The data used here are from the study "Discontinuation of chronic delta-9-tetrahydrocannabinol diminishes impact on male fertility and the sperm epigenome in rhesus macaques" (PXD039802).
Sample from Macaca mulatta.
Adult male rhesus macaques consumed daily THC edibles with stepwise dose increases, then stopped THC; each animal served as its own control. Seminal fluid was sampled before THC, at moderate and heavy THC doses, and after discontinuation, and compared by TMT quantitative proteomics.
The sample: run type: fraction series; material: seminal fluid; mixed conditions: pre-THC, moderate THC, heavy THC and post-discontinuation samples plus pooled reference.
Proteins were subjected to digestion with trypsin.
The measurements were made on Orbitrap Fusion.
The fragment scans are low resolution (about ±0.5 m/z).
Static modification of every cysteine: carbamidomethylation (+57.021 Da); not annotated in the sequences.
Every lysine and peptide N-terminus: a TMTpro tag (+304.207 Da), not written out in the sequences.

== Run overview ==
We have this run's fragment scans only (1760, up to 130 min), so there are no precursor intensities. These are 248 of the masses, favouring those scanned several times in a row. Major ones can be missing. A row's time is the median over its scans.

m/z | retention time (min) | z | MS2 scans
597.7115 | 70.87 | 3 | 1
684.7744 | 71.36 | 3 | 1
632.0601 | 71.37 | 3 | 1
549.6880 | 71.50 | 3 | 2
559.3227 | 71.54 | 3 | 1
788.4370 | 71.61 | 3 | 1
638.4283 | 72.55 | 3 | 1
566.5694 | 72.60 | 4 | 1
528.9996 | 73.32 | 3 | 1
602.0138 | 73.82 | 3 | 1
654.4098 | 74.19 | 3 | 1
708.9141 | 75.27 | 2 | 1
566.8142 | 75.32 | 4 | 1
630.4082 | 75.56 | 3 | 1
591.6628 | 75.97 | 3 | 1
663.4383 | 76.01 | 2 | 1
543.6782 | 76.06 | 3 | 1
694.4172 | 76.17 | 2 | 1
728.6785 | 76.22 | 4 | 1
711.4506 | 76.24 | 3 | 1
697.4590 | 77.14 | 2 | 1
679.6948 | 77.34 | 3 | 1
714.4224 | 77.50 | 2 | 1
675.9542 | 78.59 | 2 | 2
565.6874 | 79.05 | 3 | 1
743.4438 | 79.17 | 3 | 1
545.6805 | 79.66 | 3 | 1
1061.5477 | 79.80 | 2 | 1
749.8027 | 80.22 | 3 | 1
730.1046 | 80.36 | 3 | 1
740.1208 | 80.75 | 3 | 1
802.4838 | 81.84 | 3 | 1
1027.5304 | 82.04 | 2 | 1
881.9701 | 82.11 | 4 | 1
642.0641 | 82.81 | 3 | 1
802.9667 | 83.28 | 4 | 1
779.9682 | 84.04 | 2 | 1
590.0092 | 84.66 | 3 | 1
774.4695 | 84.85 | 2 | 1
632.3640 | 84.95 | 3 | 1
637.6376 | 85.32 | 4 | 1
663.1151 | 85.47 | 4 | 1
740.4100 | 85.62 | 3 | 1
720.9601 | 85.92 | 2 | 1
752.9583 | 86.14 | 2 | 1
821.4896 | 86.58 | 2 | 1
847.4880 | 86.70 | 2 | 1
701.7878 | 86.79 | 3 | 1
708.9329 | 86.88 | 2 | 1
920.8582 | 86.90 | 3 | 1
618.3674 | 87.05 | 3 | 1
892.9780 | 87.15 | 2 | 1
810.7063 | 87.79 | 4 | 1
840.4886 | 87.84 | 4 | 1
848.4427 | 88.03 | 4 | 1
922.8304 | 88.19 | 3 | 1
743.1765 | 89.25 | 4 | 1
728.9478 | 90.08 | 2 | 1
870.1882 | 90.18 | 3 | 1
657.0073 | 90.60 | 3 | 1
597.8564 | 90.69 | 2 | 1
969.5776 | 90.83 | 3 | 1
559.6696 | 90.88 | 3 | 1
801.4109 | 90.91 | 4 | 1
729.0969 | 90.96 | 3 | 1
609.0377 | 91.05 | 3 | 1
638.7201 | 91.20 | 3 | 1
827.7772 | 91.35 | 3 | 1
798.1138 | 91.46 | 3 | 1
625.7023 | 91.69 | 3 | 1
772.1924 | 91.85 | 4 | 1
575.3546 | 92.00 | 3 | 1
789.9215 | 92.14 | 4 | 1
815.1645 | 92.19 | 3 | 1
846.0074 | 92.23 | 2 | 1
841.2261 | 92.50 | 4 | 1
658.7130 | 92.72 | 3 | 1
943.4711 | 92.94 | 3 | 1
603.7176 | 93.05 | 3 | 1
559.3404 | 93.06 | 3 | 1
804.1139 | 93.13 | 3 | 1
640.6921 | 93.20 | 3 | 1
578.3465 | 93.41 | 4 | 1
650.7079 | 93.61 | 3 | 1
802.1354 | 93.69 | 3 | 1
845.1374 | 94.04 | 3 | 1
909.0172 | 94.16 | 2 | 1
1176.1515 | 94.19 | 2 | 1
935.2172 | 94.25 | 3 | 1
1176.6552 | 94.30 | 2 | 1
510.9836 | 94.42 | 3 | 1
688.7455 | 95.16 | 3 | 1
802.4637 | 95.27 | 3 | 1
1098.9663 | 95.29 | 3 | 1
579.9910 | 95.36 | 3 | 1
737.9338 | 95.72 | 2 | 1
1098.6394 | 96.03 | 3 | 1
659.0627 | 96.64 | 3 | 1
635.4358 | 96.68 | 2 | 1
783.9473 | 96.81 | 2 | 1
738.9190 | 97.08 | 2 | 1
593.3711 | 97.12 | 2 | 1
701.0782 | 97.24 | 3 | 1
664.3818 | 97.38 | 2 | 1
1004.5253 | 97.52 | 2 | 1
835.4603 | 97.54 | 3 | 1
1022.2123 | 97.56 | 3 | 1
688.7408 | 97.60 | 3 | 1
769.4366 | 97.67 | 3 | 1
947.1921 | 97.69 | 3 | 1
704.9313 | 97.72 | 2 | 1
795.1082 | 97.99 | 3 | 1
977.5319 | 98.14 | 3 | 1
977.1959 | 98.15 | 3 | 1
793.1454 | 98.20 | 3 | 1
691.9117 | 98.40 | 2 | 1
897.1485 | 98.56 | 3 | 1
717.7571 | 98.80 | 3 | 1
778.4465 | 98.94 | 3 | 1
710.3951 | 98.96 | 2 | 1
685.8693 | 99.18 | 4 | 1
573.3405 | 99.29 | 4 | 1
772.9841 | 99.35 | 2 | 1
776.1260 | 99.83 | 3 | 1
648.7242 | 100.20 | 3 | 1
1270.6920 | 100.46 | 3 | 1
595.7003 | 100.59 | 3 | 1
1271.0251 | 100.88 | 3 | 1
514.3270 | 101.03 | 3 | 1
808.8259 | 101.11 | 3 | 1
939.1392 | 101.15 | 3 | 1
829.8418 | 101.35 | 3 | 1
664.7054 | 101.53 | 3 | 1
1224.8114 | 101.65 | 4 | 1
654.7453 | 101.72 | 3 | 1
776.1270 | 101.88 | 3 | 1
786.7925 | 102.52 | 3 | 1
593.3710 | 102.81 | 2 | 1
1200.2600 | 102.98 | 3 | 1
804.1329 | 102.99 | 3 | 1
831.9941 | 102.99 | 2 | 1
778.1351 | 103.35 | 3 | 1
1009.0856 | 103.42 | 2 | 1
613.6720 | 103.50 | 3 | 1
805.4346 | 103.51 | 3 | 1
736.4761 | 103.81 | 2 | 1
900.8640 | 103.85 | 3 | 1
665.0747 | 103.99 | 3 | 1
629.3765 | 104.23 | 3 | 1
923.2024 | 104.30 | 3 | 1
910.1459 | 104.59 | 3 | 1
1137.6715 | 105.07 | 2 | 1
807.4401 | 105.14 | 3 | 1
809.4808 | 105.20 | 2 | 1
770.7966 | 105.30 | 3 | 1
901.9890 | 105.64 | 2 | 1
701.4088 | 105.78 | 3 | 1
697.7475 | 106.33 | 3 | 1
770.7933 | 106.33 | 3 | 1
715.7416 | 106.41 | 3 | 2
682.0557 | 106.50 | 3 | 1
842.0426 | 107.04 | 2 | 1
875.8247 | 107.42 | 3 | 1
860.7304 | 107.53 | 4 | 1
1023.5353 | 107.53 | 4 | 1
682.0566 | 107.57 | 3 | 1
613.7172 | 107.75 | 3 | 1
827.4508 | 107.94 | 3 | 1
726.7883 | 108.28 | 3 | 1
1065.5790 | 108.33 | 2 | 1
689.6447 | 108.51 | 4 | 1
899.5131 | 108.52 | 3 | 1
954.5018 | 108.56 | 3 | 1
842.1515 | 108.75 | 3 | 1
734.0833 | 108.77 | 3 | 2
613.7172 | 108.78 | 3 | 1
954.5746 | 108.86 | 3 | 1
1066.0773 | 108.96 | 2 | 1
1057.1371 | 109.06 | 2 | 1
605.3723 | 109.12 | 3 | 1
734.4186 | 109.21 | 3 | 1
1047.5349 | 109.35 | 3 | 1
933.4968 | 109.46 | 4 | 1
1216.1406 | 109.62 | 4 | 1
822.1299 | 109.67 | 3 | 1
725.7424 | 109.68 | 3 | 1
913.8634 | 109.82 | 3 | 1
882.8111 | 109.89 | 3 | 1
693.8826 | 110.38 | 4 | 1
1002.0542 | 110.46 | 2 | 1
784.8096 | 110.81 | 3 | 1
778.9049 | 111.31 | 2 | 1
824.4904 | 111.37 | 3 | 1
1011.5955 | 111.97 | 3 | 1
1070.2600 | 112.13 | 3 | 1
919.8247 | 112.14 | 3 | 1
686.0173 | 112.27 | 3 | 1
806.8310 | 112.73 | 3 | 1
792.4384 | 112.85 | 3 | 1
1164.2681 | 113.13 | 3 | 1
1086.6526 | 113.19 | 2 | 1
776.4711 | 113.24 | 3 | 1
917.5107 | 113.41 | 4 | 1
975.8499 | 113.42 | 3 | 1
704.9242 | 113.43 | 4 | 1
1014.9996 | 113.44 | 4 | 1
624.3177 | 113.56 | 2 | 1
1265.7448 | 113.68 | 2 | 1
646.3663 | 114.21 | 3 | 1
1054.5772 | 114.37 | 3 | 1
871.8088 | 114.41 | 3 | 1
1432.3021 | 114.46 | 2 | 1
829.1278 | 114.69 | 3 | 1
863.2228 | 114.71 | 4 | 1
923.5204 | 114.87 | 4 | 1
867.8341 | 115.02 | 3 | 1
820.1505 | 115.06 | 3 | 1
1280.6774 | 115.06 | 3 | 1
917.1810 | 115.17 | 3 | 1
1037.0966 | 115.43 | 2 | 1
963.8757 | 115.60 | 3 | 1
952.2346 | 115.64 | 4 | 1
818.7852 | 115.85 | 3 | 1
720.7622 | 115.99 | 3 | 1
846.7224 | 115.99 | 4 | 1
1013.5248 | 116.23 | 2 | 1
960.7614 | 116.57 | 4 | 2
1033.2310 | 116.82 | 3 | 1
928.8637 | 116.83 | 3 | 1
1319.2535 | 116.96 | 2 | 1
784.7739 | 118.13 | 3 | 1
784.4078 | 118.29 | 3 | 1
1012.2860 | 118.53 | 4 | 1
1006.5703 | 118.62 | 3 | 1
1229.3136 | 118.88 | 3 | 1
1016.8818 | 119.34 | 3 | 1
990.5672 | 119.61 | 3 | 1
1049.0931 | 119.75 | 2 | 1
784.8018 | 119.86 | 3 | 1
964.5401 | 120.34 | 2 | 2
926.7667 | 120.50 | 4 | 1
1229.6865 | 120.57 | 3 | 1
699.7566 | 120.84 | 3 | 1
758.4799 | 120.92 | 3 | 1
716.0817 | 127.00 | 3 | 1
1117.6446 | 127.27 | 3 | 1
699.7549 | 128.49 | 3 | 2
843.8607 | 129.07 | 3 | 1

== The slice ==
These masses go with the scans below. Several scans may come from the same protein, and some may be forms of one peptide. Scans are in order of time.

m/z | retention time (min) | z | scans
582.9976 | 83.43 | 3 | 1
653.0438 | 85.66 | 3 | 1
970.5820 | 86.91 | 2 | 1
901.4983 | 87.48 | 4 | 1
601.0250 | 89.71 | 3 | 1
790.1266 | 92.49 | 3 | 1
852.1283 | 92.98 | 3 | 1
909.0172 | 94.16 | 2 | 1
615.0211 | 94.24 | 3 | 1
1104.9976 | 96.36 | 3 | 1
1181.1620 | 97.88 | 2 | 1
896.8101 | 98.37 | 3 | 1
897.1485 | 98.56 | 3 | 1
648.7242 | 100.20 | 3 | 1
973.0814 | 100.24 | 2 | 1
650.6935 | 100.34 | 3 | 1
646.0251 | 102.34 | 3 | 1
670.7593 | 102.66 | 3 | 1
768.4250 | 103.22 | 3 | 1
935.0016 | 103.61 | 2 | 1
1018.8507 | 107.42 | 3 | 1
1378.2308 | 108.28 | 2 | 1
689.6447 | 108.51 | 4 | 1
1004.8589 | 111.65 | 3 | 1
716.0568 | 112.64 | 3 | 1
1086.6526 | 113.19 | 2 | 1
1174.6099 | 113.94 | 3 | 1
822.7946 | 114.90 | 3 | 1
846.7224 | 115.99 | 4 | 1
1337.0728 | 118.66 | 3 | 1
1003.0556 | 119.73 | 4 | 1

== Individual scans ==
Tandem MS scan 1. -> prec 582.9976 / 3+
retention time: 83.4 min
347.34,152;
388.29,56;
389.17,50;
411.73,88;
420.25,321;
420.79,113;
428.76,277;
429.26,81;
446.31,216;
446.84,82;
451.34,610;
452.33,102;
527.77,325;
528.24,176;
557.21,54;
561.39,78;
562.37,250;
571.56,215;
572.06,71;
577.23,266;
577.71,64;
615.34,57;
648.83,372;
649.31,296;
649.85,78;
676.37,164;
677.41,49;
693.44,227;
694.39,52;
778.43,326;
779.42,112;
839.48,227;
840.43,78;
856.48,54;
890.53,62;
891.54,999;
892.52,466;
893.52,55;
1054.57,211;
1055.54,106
Suggested sequence: FYYIYNQK 99%
Source protein: Complement C3 (C3, H9EXI6)
Peak identities:
347.34	y3++
428.76	y4++
446.31	b4++
451.34	y1+
527.77	b5++
561.39	y2-H2O+
562.37	y2-NH3+
577.23	parent-H2O+++
615.34	b2+
649.31	b7++
676.37	y3-NH3+
677.41	y3-NH3+ 13C
693.44	y3+
694.39	y3+ 13C
778.43	b3+
779.42	b3+ 13C
839.48	y4-NH3+
840.43	y4-NH3+ 13C
856.48	y4+
891.54	b4+
892.52	b4+ 13C
1054.57	b5+
1055.54	b5+ 13C

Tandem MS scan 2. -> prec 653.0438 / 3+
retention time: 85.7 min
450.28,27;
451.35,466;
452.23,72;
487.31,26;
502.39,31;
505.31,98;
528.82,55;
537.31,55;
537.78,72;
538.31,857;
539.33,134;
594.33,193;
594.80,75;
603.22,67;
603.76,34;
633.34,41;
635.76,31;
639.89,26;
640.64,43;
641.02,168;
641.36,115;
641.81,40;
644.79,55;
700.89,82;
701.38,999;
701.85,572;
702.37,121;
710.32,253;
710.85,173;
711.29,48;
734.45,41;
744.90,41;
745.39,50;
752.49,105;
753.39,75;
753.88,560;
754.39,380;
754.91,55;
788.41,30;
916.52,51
Suggested sequence: TVPWQGTMTLSK 99%
Source protein: Cystatin-C (CST3, O19092)
Peak identities:
451.35	y1+
452.23	y1+ 13C
505.31	b2+
538.31	y2+
539.33	y2+ 13C
594.33	b8-H2O++
701.38	b10-H2O++
710.32	b10++
734.45	y4-H2O+
752.49	y4+
753.88	b11++
788.41	b4+
916.52	b5+

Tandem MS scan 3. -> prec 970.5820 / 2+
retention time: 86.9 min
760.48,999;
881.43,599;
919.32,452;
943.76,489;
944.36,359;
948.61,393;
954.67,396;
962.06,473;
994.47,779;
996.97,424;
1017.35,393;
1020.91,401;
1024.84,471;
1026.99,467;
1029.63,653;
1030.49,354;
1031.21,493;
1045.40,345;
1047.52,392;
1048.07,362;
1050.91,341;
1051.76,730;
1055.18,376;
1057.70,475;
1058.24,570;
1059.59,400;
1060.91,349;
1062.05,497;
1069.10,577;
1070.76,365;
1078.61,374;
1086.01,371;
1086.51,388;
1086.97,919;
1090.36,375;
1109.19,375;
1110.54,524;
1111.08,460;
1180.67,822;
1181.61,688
Suggested sequence: QTLIWLSSQQK 30% / other 70%
Source protein: Ovostatin homolog 2-like (LOC722305, F6TLI5), if the peptide is right
Peak identities:
760.48	b4+
881.43	y5+
994.47	y6+
1059.59	b6+
1180.67	y7+
1181.61	y7+ 13C

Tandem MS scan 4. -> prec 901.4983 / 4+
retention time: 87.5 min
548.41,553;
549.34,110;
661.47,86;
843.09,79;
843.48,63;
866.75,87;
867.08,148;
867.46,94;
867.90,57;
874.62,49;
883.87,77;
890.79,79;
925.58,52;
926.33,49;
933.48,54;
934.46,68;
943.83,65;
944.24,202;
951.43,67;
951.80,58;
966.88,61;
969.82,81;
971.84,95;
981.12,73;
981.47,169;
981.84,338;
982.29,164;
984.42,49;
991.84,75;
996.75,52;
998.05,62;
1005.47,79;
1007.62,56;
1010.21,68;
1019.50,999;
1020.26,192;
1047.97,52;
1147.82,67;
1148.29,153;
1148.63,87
Suggested sequence: YKAAFAECCQAADKAACLLPK 90%
Source protein: Albumin (ALB, Q28522)
Peak identities:
548.41	y2+
549.34	y2+ 13C
661.47	y3+
867.08	b15+++
934.46	y5+
944.24	b17+++
971.84	b3+
981.47	b12-H2O++ or b18+++
1005.47	y6+
1019.50	b19+++
1047.97	b13++

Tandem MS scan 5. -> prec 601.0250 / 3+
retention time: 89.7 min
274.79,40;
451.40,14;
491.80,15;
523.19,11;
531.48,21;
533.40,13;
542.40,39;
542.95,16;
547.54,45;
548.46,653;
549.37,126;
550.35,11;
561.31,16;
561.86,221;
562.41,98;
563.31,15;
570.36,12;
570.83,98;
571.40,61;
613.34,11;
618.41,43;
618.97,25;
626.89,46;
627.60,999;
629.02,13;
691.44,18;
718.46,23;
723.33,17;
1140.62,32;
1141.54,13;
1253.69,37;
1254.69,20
Suggested sequence: LICSGFTGLPK 99%
Source protein: Uncharacterized protein (LOC709999, A0A1D5R6E7)
Peak identities:
274.79	y2++
531.48	b2+
542.40	b7++
548.46	y2+
549.37	y2+ 13C
561.86	b8-H2O++
570.83	b8++
618.41	b9-H2O++
626.89	y9-H2O++
627.60	b9++
691.44	b3+
718.46	y4+
1140.62	b8+
1141.54	b8+ 13C
1253.69	b9+
1254.69	b9+ 13C

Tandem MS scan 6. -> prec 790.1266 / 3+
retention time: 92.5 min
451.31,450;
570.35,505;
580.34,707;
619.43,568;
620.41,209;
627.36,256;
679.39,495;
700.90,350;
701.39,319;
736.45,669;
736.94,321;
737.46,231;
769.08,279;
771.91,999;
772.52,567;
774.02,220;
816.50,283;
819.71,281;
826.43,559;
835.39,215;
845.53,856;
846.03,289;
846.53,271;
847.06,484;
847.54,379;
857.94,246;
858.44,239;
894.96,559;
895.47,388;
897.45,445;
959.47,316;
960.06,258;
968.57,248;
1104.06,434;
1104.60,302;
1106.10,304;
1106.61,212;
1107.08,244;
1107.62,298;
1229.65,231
Suggested sequence: KGVMDNFAAFVEK 99%
Source protein: Albumin (ALB, Q28522)
Peak identities:
451.31	y1+
570.35	b5++
580.34	y2+
627.36	b6++
679.39	y3+
700.90	b7++
736.45	b8++
771.91	b9++
816.50	y12++
826.43	y4+
845.53	b10++
894.96	b11++
897.45	y5+
959.47	b12++
968.57	y6+
1229.65	y8+

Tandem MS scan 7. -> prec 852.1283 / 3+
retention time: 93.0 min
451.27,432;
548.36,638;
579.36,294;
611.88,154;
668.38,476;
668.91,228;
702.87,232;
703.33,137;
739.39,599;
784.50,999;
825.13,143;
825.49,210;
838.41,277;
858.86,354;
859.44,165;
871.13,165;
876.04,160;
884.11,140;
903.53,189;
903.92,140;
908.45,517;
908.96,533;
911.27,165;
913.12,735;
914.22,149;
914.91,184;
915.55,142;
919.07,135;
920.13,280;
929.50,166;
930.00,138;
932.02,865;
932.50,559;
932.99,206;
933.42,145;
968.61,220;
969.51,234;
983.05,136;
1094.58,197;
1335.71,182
Suggested sequence: IYQGNTLQISYMVCQK 90%
Source protein: Prostate and testis expressed 3 (PATE3, A0A5F8A9N5)
Peak identities:
451.27	y1+
579.36	y2+
611.88	b8++
668.38	b9++
702.87	b10-H2O++
739.39	y3+
784.50	b11-H2O++
838.41	y4+
858.86	b12++
908.96	b13++
914.91	y13-NH3++ or y13-H2O++
969.51	y5+
1094.58	b7+
1335.71	b9+

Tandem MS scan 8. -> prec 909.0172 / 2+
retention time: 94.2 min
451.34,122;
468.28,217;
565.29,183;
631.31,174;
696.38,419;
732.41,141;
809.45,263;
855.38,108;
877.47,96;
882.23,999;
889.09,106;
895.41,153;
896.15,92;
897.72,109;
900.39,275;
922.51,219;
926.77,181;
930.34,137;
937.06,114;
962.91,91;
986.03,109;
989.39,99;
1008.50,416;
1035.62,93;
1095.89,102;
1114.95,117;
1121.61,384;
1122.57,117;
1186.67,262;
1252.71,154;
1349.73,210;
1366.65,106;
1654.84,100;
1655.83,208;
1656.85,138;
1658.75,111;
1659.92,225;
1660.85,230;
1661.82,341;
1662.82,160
Suggested sequence: YYTYLIMNK 99%
Source protein: Complement C3 (C3, H9EXI6)
Peak identities:
451.34	y1+
468.28	b1+
565.29	y2+
631.31	b2+
696.38	y3+
732.41	b3+
809.45	y4+
877.47	b4-H2O+
895.41	b4+
922.51	y5+
1008.50	b5+
1121.61	b6+
1122.57	b6+ 13C
1186.67	y7+
1252.71	b7+
1349.73	y8+
1366.65	b8+

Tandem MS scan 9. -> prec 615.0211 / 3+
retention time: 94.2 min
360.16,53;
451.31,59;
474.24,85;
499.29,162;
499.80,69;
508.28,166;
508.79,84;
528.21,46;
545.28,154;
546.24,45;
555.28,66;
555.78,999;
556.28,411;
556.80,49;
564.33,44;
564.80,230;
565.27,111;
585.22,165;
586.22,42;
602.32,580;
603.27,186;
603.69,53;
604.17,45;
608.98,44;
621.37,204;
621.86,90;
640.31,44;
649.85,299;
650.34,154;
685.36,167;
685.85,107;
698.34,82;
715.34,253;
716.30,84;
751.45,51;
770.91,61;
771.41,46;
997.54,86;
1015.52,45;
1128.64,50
Suggested sequence: LVAYYTLIGANGQR 99%
Source protein: Complement C3 (C3, H9EXI6)
Peak identities:
360.16	y3+
474.24	y4+
499.29	b2-H2O+
508.28	b6++
528.21	y5-NH3+
545.28	y5+
546.24	y5+ 13C
555.78	b7-H2O++
564.80	b7++
585.22	y6-NH3+
586.22	y6-NH3+ 13C
602.32	y6+
603.27	y6+ 13C
621.37	b8++
649.85	b9++
685.36	b10++
698.34	y7-NH3+
715.34	y7+
716.30	y7+ 13C
751.45	b4+
770.91	b12++
997.54	b6-H2O+
1015.52	b6+
1128.64	b7+

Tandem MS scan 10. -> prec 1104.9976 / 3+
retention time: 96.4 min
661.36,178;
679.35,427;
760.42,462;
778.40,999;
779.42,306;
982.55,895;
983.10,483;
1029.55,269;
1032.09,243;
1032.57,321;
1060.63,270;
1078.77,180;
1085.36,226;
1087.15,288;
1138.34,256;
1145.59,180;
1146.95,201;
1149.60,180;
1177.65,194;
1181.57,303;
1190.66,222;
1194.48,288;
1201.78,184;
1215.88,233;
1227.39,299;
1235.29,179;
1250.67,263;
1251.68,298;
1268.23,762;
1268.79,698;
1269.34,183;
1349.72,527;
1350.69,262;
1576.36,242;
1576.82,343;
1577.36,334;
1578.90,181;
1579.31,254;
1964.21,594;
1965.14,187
Suggested sequence: SSLSVPYVIVPLKTGQQEVEVK 90%
Source protein: Complement C3 (C3, H9EXI6)
Peak identities:
679.35	y3+ or b4+
760.42	b5-H2O+ or y4-H2O+
778.40	y4+ or b5+
982.55	y12++
1032.57	y13++
1138.34	y15++
1145.59	y7-H2O+
1250.67	b9+
1268.23	y17++ or b18++
1349.72	b10+
1350.69	b10+ 13C
1964.21	y12+
1965.14	y12+ 13C

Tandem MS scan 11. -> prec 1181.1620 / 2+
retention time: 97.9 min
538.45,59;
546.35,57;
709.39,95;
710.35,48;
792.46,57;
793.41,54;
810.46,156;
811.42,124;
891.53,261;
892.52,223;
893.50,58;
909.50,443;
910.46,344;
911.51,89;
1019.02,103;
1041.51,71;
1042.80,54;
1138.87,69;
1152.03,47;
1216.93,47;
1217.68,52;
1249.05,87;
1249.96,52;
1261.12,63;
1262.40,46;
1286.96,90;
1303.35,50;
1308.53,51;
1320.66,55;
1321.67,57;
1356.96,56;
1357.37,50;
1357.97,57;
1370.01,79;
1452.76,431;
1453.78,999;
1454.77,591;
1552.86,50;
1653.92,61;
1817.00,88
Relative to scan 2, this peptide measures about 404.20 Da heavier. Recurring here: scan 2's y2+. Shifted by that mass: that scan's b2+ to 909.50 (b5+ here), b5+ to 1320.66 (b8+ here).
Suggested sequence: QIYTVPWQGTMTLSK 90%
Source protein: Cystatin-C (CST3, O19092)
Peak identities:
538.45	y2+
546.35	b2+
709.39	b3+
710.35	b3+ 13C
792.46	b4-H2O+
810.46	b4+
891.53	b5-H2O+
909.50	b5+
1041.51	y7+
1320.66	b8+
1321.67	b8+ 13C
1452.76	y10+

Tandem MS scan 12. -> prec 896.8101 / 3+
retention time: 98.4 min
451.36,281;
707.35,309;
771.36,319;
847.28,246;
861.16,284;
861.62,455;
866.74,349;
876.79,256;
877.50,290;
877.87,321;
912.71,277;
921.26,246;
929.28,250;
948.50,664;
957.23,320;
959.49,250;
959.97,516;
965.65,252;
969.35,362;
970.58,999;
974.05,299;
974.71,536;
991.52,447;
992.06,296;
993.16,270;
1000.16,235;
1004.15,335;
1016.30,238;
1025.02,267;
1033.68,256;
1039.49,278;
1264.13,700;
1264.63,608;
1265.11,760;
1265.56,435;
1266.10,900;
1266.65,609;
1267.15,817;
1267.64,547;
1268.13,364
Suggested sequence: GVMDNFAAFVEKCCK 90%
Source protein: Albumin (ALB, Q28522)
Peak identities:
451.36	y1+
707.35	b4+
771.36	y3+
861.16	y9++
959.97	b12++
991.52	y11++
1039.49	b7+ or b13++

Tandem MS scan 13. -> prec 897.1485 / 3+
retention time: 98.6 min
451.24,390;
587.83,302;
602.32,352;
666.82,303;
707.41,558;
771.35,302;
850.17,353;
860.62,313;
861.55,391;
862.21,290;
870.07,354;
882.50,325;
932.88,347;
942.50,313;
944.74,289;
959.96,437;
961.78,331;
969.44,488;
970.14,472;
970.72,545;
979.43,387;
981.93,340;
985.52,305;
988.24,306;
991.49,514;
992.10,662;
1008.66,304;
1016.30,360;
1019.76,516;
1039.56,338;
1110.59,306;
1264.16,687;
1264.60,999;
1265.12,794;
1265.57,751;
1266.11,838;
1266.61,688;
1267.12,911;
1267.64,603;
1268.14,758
Suggested sequence: GVMDNFAAFVEKCCK at M+1 99%
Source protein: Albumin (ALB, Q28522)
Peak identities:
451.24	y1+
707.41	b4+
771.35	y3+
959.96	b12++
991.49	y11++
1039.56	b7+ or b13++
1110.59	b8+

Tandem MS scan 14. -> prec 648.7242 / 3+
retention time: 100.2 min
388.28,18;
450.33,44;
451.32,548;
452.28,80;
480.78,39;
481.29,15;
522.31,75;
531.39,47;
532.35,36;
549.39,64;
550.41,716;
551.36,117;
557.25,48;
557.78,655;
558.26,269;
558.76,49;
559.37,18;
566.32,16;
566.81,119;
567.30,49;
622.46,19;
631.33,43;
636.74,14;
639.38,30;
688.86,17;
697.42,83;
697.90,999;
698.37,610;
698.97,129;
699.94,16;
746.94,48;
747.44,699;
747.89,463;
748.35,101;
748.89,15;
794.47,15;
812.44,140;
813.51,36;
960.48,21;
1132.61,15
Suggested sequence: APSTWLTAYVVK 90%
Source protein: Complement C3 (C3, H9EXI6)
Peak identities:
451.32	y1+
452.28	y1+ 13C
480.78	b6++
522.31	b7-H2O++
531.39	b7++
549.39	y7++
550.41	y2+
551.36	y2+ 13C
557.78	b8-H2O++
566.81	b8++
631.33	y3-H2O+
639.38	b9-H2O++
697.90	b10++
747.44	b11++
812.44	y4+
813.51	y4+ 13C
960.48	b6+
1132.61	b8+

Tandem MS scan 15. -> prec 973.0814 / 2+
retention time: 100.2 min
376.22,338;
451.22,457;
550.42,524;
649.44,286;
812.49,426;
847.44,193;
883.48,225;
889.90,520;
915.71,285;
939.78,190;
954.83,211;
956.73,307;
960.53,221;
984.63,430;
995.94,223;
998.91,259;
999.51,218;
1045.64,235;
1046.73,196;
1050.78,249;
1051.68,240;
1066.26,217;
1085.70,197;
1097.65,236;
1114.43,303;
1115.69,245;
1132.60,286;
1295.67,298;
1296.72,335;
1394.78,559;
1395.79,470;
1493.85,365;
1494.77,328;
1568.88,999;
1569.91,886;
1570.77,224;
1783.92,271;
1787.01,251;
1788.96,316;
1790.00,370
Suggested sequence: APSTWLTAYVVK at M+1 99%
Source protein: Complement C3 (C3, H9EXI6)
Peak identities:
376.22	b1+
451.22	y1+
550.42	y2+
649.44	y3+
812.49	y4+
847.44	b5+
883.48	y5+
960.53	b6+
984.63	y6+
1097.65	y7+
1132.60	b8+
1295.67	b9+
1394.78	b10+
1395.79	b10+ 13C
1493.85	b11+
1494.77	b11+ 13C
1568.88	y11+
1569.91	y11+ 13C

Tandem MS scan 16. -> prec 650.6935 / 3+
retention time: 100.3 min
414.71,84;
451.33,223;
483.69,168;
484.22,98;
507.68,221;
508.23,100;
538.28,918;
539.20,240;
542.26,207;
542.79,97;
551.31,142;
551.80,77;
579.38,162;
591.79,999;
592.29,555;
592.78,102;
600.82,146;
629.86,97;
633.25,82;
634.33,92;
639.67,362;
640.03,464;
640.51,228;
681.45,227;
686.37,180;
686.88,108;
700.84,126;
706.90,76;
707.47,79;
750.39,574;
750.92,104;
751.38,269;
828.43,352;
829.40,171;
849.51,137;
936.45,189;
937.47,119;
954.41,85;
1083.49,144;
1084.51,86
Suggested sequence: AGTFFWSVVIPHER 90%
Source protein: Autotaxin (ENPP2, F6YGP1)
Peak identities:
538.28	y4+
539.20	y4+ 13C
542.26	b7-H2O++
551.31	b7++
591.79	b8-H2O++
600.82	b8++
634.33	y5-NH3+
681.45	b4+
706.90	b10++
750.39	y6+
828.43	b5+
829.40	b5+ 13C
849.51	y7+
936.45	y8+
937.47	y8+ 13C

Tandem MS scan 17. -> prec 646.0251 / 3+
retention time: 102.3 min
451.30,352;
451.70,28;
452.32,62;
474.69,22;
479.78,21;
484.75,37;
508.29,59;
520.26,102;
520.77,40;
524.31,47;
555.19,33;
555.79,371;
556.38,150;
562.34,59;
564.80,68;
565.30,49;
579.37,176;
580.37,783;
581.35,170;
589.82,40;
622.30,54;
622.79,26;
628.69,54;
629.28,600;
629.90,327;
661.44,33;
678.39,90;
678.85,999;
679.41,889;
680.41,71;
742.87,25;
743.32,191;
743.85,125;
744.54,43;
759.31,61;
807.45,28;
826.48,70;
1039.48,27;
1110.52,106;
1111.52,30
Relative to scan 6, the neutral mass is about 432.30 Da lighter. Recurring here: that scan's y1+, y2+, y3+ and y4+. Moved by the same mass, divided by the ion's charge: that scan's b8++ to 520.26 (b7++ here), b9++ to 555.79 (b8++ here), b10++ to 629.28 (b9++ here), b11++ to 678.85 (b10++ here), b12++ to 743.32 (b11++ here).
Suggested sequence: GVMDNFAAFVEK 99%
Source protein: Albumin (ALB, Q28522)
Peak identities:
451.30	y1+
520.26	b7++
555.79	b8++
562.34	y2-H2O+
580.37	y2+
581.35	y2+ 13C
629.28	b9++
661.44	y3-H2O+
678.85	b10++
679.41	y3+
680.41	y3+ 13C
743.32	b11++
826.48	y4+
1039.48	b7+
1110.52	b8+
1111.52	b8+ 13C

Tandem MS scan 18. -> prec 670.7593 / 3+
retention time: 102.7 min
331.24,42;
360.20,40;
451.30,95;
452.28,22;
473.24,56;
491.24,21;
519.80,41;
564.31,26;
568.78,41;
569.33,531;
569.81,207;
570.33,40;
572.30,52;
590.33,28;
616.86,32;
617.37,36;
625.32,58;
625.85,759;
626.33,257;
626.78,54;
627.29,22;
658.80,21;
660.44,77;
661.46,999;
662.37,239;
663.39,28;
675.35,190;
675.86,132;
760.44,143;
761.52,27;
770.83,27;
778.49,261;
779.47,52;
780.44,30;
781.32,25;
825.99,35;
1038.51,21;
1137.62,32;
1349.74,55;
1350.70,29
Relative to scan 10, this peptide measures about 1302.71 Da lighter. Recurring here: scan 10's b10+. Shifted by that mass, divided by the ion's charge: that scan's y12+ to 661.46 (y3+ here), y12++ to 331.24 (y3++ here).
Suggested sequence: SSLSVPYVIVPLK 99%
Source protein: Complement C3 (C3, H9EXI6)
Peak identities:
331.24	y3++
451.30	y1+
452.28	y1+ 13C
519.80	b7++
569.33	b8++
625.85	b9++
661.46	y3+
662.37	y3+ 13C
675.35	b10++
760.44	y4+ or b5-H2O+
778.49	b5+
779.47	b5+ 13C
1038.51	b7+
1137.62	b8+
1349.74	b10+
1350.70	b10+ 13C

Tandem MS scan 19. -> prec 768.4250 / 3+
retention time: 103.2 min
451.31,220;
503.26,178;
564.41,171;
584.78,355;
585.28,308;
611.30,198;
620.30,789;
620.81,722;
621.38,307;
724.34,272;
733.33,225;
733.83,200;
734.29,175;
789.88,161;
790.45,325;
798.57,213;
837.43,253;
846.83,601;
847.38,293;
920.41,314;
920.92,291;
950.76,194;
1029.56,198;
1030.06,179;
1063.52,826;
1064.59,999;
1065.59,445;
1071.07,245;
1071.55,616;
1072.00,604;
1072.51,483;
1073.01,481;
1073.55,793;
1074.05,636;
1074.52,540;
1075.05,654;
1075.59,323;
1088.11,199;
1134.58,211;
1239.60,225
Suggested sequence: RHPYFYAPELLFFAAR at M+1 99%
Source protein: Albumin (ALB, Q28522)
Peak identities:
503.26	b5++
584.78	b6++
611.30	y5+
620.30	b7++
724.34	y6+
733.33	b9++
789.88	b10++
837.43	y7+
846.83	b11++
920.41	b12++
1063.52	y9+
1064.59	b15++
1134.58	y10+
1239.60	b7+

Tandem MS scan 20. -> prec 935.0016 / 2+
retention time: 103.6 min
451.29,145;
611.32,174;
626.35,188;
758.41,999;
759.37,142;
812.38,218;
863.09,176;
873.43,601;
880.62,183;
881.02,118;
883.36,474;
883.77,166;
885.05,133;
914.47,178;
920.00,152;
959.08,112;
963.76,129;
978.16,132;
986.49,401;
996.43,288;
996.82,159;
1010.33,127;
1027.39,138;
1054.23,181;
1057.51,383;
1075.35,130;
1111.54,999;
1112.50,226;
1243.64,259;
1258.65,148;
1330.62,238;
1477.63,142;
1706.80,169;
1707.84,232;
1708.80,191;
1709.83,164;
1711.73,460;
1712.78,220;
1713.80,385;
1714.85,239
Suggested sequence: FSSWALDFCK 80% / SFSWALDFCK 10%
The fragments do not clearly separate these candidates.
Source protein: Fucosyltransferase (A0A5F7ZJX0), if the peptide is right
Peak identities for the first candidate:
451.29	y1+
611.32	y2+
626.35	b3+
758.41	y3+
759.37	y3+ 13C
812.38	b4+
873.43	y4+
883.36	b5+
986.49	y5+
996.43	b6+
1057.51	y6+
1111.54	b7+
1112.50	b7+ 13C
1243.64	y7+
1258.65	b8+
1330.62	y8+

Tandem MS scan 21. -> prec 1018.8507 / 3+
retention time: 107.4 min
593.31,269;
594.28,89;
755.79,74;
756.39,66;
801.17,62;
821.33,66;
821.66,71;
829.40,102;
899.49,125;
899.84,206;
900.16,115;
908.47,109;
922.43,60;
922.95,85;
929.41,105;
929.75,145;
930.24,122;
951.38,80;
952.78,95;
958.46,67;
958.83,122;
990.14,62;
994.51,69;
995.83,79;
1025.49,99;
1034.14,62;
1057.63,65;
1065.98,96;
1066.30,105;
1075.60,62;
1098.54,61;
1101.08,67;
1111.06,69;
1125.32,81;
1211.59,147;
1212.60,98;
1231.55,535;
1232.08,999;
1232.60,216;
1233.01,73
Suggested sequence: HYLM[+15.9949]WGLSSDFWGEKPNLSY 80% / other 20%
Source protein: Complement C3 (C3, H9EXI6), if the peptide is right
Peak identities:
593.31	y5+
594.28	y5+ 13C
755.79	b10++
829.40	b11++
908.47	y13-H2O++
922.43	b12++
929.75	b18+++
951.38	b13++
958.83	b19+++
1025.49	y6+
1211.59	y8+
1212.60	y8+ 13C
1232.08	b15++

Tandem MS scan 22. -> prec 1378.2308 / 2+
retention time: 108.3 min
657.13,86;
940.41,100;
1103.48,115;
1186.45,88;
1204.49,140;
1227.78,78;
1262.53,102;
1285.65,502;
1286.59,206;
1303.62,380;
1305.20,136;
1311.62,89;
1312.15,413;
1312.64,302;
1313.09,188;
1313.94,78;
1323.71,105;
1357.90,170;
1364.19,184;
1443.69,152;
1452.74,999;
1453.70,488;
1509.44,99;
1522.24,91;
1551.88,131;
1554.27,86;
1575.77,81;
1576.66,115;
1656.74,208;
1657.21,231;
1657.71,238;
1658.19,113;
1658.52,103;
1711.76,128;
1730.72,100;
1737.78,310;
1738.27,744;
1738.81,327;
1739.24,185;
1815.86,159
Compared with scan 11, this peptide measures about 394.14 Da heavier. The peaks in common include scan 11's y10+. Moved by the same mass: that scan's b2+ to 940.41 (b5+ here), b3+ to 1103.48 (b6+ here), b4+ to 1204.49 (b7+ here), b5+ to 1303.62 (b8+ here).
Suggested sequence: CSFQIYTVPWQGTMTLSK 60% / other 40%
Source protein: Cystatin-C (CST3, O19092), if the peptide is right
Peak identities:
940.41	b5+
1103.48	b6+
1186.45	b7-H2O+
1204.49	b7+
1285.65	b8-H2O+
1303.62	b8+
1452.74	y10+
1453.70	y10+ 13C
1551.88	y11+
1815.86	y13+

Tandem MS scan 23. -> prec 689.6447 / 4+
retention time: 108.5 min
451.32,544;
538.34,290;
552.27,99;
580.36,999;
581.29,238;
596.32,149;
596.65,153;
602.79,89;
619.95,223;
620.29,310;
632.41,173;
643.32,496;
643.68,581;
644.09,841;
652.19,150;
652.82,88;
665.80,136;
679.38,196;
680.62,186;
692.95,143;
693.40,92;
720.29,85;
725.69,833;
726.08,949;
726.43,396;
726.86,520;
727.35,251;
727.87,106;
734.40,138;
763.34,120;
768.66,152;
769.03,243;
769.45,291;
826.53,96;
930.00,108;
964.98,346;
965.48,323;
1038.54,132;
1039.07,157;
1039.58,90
Suggested sequence: EQLKGVM[+15.9949]DNFAAFVEK at M+1 85% / other 15%
Source protein: Albumin (ALB, Q28522)
Peak identities:
451.32	y1+
580.36	y2+
581.29	y2+ 13C
632.41	b6++
679.38	y3+
763.34	b8++
826.53	y4+
930.00	b11++
964.98	b12++
1038.54	b13++

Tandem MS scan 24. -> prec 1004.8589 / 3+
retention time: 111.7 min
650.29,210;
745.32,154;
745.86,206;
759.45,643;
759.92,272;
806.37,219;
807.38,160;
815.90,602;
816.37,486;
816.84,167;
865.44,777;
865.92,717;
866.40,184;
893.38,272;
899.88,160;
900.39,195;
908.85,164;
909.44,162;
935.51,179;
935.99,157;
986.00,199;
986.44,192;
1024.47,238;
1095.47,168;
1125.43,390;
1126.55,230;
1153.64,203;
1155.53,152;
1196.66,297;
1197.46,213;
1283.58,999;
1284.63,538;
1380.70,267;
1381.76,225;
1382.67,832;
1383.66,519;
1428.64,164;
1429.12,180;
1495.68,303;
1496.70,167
Suggested sequence: LTTPTYGDLNHLVSATMSGVTTCLR 99%
Source protein: Tubulin beta chain (TUBB, P69895)
Peak identities:
650.29	y5+
759.45	b11++
806.37	y7+
815.90	b12++
865.44	b13++
893.38	y8+
908.85	b14++
935.51	b15-H2O++
986.00	b16-H2O++
1024.47	y9+
1125.43	y10+
1126.55	y10+ 13C
1153.64	b8+
1196.66	y11+
1283.58	y12+
1284.63	y12+ 13C
1380.70	b10+
1381.76	b10+ 13C
1382.67	y13+
1383.66	y13+ 13C
1495.68	y14+
1496.70	y14+ 13C

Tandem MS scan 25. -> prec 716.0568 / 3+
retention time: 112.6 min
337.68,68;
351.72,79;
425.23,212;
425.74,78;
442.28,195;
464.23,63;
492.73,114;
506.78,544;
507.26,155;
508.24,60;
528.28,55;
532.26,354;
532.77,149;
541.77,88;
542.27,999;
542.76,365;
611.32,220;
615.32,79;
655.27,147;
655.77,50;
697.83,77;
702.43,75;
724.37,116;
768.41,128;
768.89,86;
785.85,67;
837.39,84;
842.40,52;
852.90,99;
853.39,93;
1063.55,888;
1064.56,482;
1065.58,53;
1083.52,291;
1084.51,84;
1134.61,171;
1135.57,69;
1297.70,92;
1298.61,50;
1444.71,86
Suggested sequence: HPYFYAPELLFFAAR 99%
Source protein: Albumin (ALB, Q28522)
Peak identities:
351.72	b3++
425.23	b4++
442.28	b1+
464.23	y4+
506.78	b5++
532.26	y9++
542.27	b6++
611.32	y5+
655.27	b8++
702.43	b3+
724.37	y6+
768.41	b10++
837.39	y7+
842.40	b11++
852.90	y14++
1063.55	y9+
1064.56	y9+ 13C
1083.52	b6+
1084.51	b6+ 13C
1134.61	y10+
1135.57	y10+ 13C
1297.70	y11+
1298.61	y11+ 13C
1444.71	y12+

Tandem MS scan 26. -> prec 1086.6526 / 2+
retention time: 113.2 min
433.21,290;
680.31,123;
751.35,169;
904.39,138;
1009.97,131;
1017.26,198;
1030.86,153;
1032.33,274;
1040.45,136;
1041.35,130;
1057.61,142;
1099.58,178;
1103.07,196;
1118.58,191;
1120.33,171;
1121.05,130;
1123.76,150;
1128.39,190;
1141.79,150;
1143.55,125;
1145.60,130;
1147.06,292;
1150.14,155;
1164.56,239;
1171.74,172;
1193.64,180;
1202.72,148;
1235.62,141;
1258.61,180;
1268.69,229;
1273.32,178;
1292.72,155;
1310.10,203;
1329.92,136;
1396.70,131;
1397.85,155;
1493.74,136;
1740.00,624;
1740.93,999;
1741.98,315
Suggested sequence: QPFVQGLALYAPVVLPR 90%
Source protein: Angiotensinogen (AGT, G7MFR4)
Peak identities:
433.21	b1+
680.31	y6+
751.35	y7+
904.39	b5+
1057.61	b7-NH3+
1145.60	b8+
1258.61	b9+
1268.69	y12+
1396.70	y13+
1740.00	y16+

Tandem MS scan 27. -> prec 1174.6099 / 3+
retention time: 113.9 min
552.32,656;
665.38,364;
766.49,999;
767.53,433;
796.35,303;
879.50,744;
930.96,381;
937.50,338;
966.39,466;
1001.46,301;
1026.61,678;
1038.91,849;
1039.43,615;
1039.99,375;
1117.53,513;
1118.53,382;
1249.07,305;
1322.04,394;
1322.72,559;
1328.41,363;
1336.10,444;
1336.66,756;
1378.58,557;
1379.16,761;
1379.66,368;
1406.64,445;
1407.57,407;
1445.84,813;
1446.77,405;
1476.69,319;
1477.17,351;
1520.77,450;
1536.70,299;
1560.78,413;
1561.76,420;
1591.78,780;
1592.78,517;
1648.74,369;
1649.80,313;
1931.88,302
Suggested sequence: HYGIGWVSMANAGPDTNGSQFFITLTK at M+1 90%
Peak identities:
552.32	y2+
665.38	y3+
766.49	y4+
767.53	y4+ 13C
796.35	b12++
879.50	y5+
930.96	b15++
937.50	y14++
1001.46	y16++
1026.61	y6+
1038.91	b17++
1117.53	b7+
1118.53	b7+ 13C
1322.04	b22++
1378.58	b23++
1406.64	b10+
1407.57	b10+ 13C
1445.84	y10+
1446.77	y10+ 13C
1520.77	b11+
1591.78	b12+
1592.78	b12+ 13C
1648.74	b13+
1649.80	b13+ 13C

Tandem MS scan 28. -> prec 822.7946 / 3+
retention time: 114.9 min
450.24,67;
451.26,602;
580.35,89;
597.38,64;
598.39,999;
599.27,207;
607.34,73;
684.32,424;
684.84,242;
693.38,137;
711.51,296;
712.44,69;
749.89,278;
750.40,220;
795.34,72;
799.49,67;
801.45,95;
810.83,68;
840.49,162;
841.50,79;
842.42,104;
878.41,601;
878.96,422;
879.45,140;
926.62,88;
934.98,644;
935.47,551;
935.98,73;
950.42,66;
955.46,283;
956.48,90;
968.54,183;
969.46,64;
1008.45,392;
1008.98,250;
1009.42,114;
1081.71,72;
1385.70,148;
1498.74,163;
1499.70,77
Suggested sequence: MSATFIGNSTAIQELFK 60% / MASTFIGNSTAIQELFK 30%
The fragments do not clearly separate these candidates.
Peak identities for the first candidate:
451.26	y1+
580.35	y2-H2O+
598.39	y2+
599.27	y2+ 13C
607.34	b9++
684.32	b11-H2O++
693.38	b11++ or y3-H2O+
711.51	y3+
712.44	y3+ 13C
749.89	b12++
840.49	y4+
841.50	y4+ 13C
842.42	b5+
878.41	b14++
934.98	b15++
950.42	y5-H2O+
955.46	b6+
956.48	b6+ 13C
968.54	y5+
969.46	y5+ 13C
1008.45	b16++
1081.71	y6+
1385.70	b11+
1498.74	b12+
1499.70	b12+ 13C

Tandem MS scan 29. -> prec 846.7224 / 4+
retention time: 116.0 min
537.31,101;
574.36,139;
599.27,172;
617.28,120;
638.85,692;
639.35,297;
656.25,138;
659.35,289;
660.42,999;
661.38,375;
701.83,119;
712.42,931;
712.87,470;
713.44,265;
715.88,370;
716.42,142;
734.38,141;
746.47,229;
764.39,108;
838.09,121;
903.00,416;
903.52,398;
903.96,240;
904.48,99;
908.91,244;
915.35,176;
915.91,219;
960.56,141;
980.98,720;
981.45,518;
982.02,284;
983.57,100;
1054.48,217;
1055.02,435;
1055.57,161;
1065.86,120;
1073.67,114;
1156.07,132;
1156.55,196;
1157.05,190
Suggested sequence: SLTQLLLDDDCPTAIFPSKPFLQR 90%
Source protein: Choline transporter-like protein (SLC44A5, F7GW35)
Peak identities:
638.85	y8++
656.25	y14+++
660.42	y5+
661.38	y5+ 13C
712.42	y9++
716.42	b4-H2O+
734.38	b4+
903.52	y13++
960.56	b6+
980.98	b15++
983.57	y14++
1055.02	b16++
1073.67	b7+
1156.55	y17++

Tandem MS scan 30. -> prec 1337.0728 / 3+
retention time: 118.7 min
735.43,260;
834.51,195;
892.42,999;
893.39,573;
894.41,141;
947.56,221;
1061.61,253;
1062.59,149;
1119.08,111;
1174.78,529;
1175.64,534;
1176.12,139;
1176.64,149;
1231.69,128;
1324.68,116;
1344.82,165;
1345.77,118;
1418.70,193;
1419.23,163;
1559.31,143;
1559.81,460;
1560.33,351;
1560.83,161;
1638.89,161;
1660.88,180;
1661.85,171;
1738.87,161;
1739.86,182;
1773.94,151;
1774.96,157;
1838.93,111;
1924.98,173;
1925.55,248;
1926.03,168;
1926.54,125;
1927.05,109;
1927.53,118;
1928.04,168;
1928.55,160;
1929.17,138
Suggested sequence: TITDVINIGIGGSDLGPLMVTEALKPYSSEGPR 90%
Source protein: Glucose-6-phosphate isomerase (GPI, A0A1D5Q5F5)
Peak identities:
735.43	b4+
834.51	b5+
892.42	y8+
893.39	y8+ 13C
947.56	b6+
1061.61	b7+
1062.59	b7+ 13C
1119.08	y18++
1174.78	b8+
1175.64	y19++
1231.69	b9+
1324.68	y9+
1344.82	b10+
1345.77	b10+ 13C
1418.70	y25++
1559.81	b25++
1660.88	b14+
1661.85	b14+ 13C
1738.87	y13+
1739.86	y13+ 13C
1773.94	b15+
1774.96	b15+ 13C
1928.04	b17+

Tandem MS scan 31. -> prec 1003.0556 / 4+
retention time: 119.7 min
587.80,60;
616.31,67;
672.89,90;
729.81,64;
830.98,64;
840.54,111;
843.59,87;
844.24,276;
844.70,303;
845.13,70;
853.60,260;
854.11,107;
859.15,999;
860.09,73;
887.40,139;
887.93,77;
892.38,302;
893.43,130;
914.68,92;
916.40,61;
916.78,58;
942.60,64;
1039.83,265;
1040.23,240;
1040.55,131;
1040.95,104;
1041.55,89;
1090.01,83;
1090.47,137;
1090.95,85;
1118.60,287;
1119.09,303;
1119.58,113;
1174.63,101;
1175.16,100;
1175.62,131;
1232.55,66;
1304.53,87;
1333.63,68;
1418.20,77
Same neutral mass as scan 30, at another charge. Recurring here: scan 30's b8+, y8+, y18++ and y19++.
Suggested sequence: TITDVINIGIGGSDLGPLMVTEALKPYSSEGPR 90%
Source protein: Glucose-6-phosphate isomerase (GPI, A0A1D5Q5F5)
Peak identities:
587.80	b8++
616.31	b9++
672.89	b10++
830.98	b14++
892.38	y8+
893.43	y8+ 13C
1090.47	y17++
1119.09	y18++
1174.63	b8+
1175.62	y19++
1232.55	y20++
1304.53	y22++
1333.63	y23++
1418.20	y25++

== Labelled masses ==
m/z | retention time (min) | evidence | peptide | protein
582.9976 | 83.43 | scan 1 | FYYIYNQK | Complement C3 (H9EXI6)
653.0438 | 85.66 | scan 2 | TVPWQGTMTLSK | CST3
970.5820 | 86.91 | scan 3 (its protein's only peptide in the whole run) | QTLIWLSSQQK (only a guess) | Ovostatin homolog 2-like (F6TLI5), if the peptide is right (rests on one peptide)
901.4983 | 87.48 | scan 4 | YKAAFAECCQAADKAACLLPK | ALB
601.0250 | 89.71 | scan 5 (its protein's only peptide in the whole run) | LICSGFTGLPK | Uncharacterized protein (A0A1D5R6E7) (rests on one peptide)
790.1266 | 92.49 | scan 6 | KGVMDNFAAFVEK | ALB
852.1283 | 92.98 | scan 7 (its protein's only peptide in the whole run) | IYQGNTLQISYMVCQK | PATE3 (rests on one peptide)
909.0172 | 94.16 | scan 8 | YYTYLIMNK | Complement C3 (H9EXI6)
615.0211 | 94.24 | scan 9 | LVAYYTLIGANGQR | Complement C3 (H9EXI6)
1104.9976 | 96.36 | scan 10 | SSLSVPYVIVPLKTGQQEVEVK | Complement C3 (H9EXI6)
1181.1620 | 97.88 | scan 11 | QIYTVPWQGTMTLSK | CST3
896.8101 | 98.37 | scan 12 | GVMDNFAAFVEKCCK | ALB
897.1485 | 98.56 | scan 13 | GVMDNFAAFVEKCCK at M+1 | ALB
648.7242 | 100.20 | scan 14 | APSTWLTAYVVK | Complement C3 (H9EXI6)
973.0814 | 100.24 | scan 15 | APSTWLTAYVVK at M+1 | Complement C3 (H9EXI6)
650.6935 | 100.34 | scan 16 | AGTFFWSVVIPHER | ENPP2
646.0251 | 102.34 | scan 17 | GVMDNFAAFVEK | ALB
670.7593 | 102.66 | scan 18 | SSLSVPYVIVPLK | Complement C3 (H9EXI6)
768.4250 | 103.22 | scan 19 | RHPYFYAPELLFFAAR at M+1 | ALB
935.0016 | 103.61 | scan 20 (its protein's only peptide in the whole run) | FSSWALDFCK (uncertain) | Fucosyltransferase (A0A5F7ZJX0), if the peptide is right (rests on one peptide)
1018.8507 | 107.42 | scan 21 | HYLM[+15.9949]WGLSSDFWGEKPNLSY (uncertain) | Complement C3 (H9EXI6), if the peptide is right
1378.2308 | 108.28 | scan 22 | CSFQIYTVPWQGTMTLSK (uncertain) | CST3, if the peptide is right
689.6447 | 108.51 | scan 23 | EQLKGVM[+15.9949]DNFAAFVEK at M+1 | ALB
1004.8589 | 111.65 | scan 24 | LTTPTYGDLNHLVSATMSGVTTCLR | TUBB
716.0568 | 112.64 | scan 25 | HPYFYAPELLFFAAR | ALB
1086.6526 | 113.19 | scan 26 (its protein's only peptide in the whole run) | QPFVQGLALYAPVVLPR | AGT (rests on one peptide)
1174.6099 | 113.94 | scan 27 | HYGIGWVSMANAGPDTNGSQFFITLTK at M+1 | -
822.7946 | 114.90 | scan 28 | MSATFIGNSTAIQELFK (uncertain) | -
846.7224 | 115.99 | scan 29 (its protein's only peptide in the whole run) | SLTQLLLDDDCPTAIFPSKPFLQR | SLC44A5 (rests on one peptide)
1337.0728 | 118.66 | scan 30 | TITDVINIGIGGSDLGPLMVTEALKPYSSEGPR | GPI
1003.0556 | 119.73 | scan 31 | TITDVINIGIGGSDLGPLMVTEALKPYSSEGPR | GPI

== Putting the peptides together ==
- Scans 1, 8, 9, 10, 14, 15 and 18: 6 peptides of Complement C3 (C3, H9EXI6). These scans cover residues 242-249, 489-497, 531-544, 892-913 and 1073-1084 of its 1663 residues. Scan 21 may belong here too.
- Scans 2 and 11: 2 peptides of Cystatin-C (CST3, O19092). These scans cover residues 126-140 of its 146 residues. Scan 22 may belong here too.
- Scans 4, 6, 12, 13, 17, 19, 23 and 25: 7 peptides of Albumin (ALB, Q28522). These scans cover residues 161-197 and 558-576 of its 600 residues.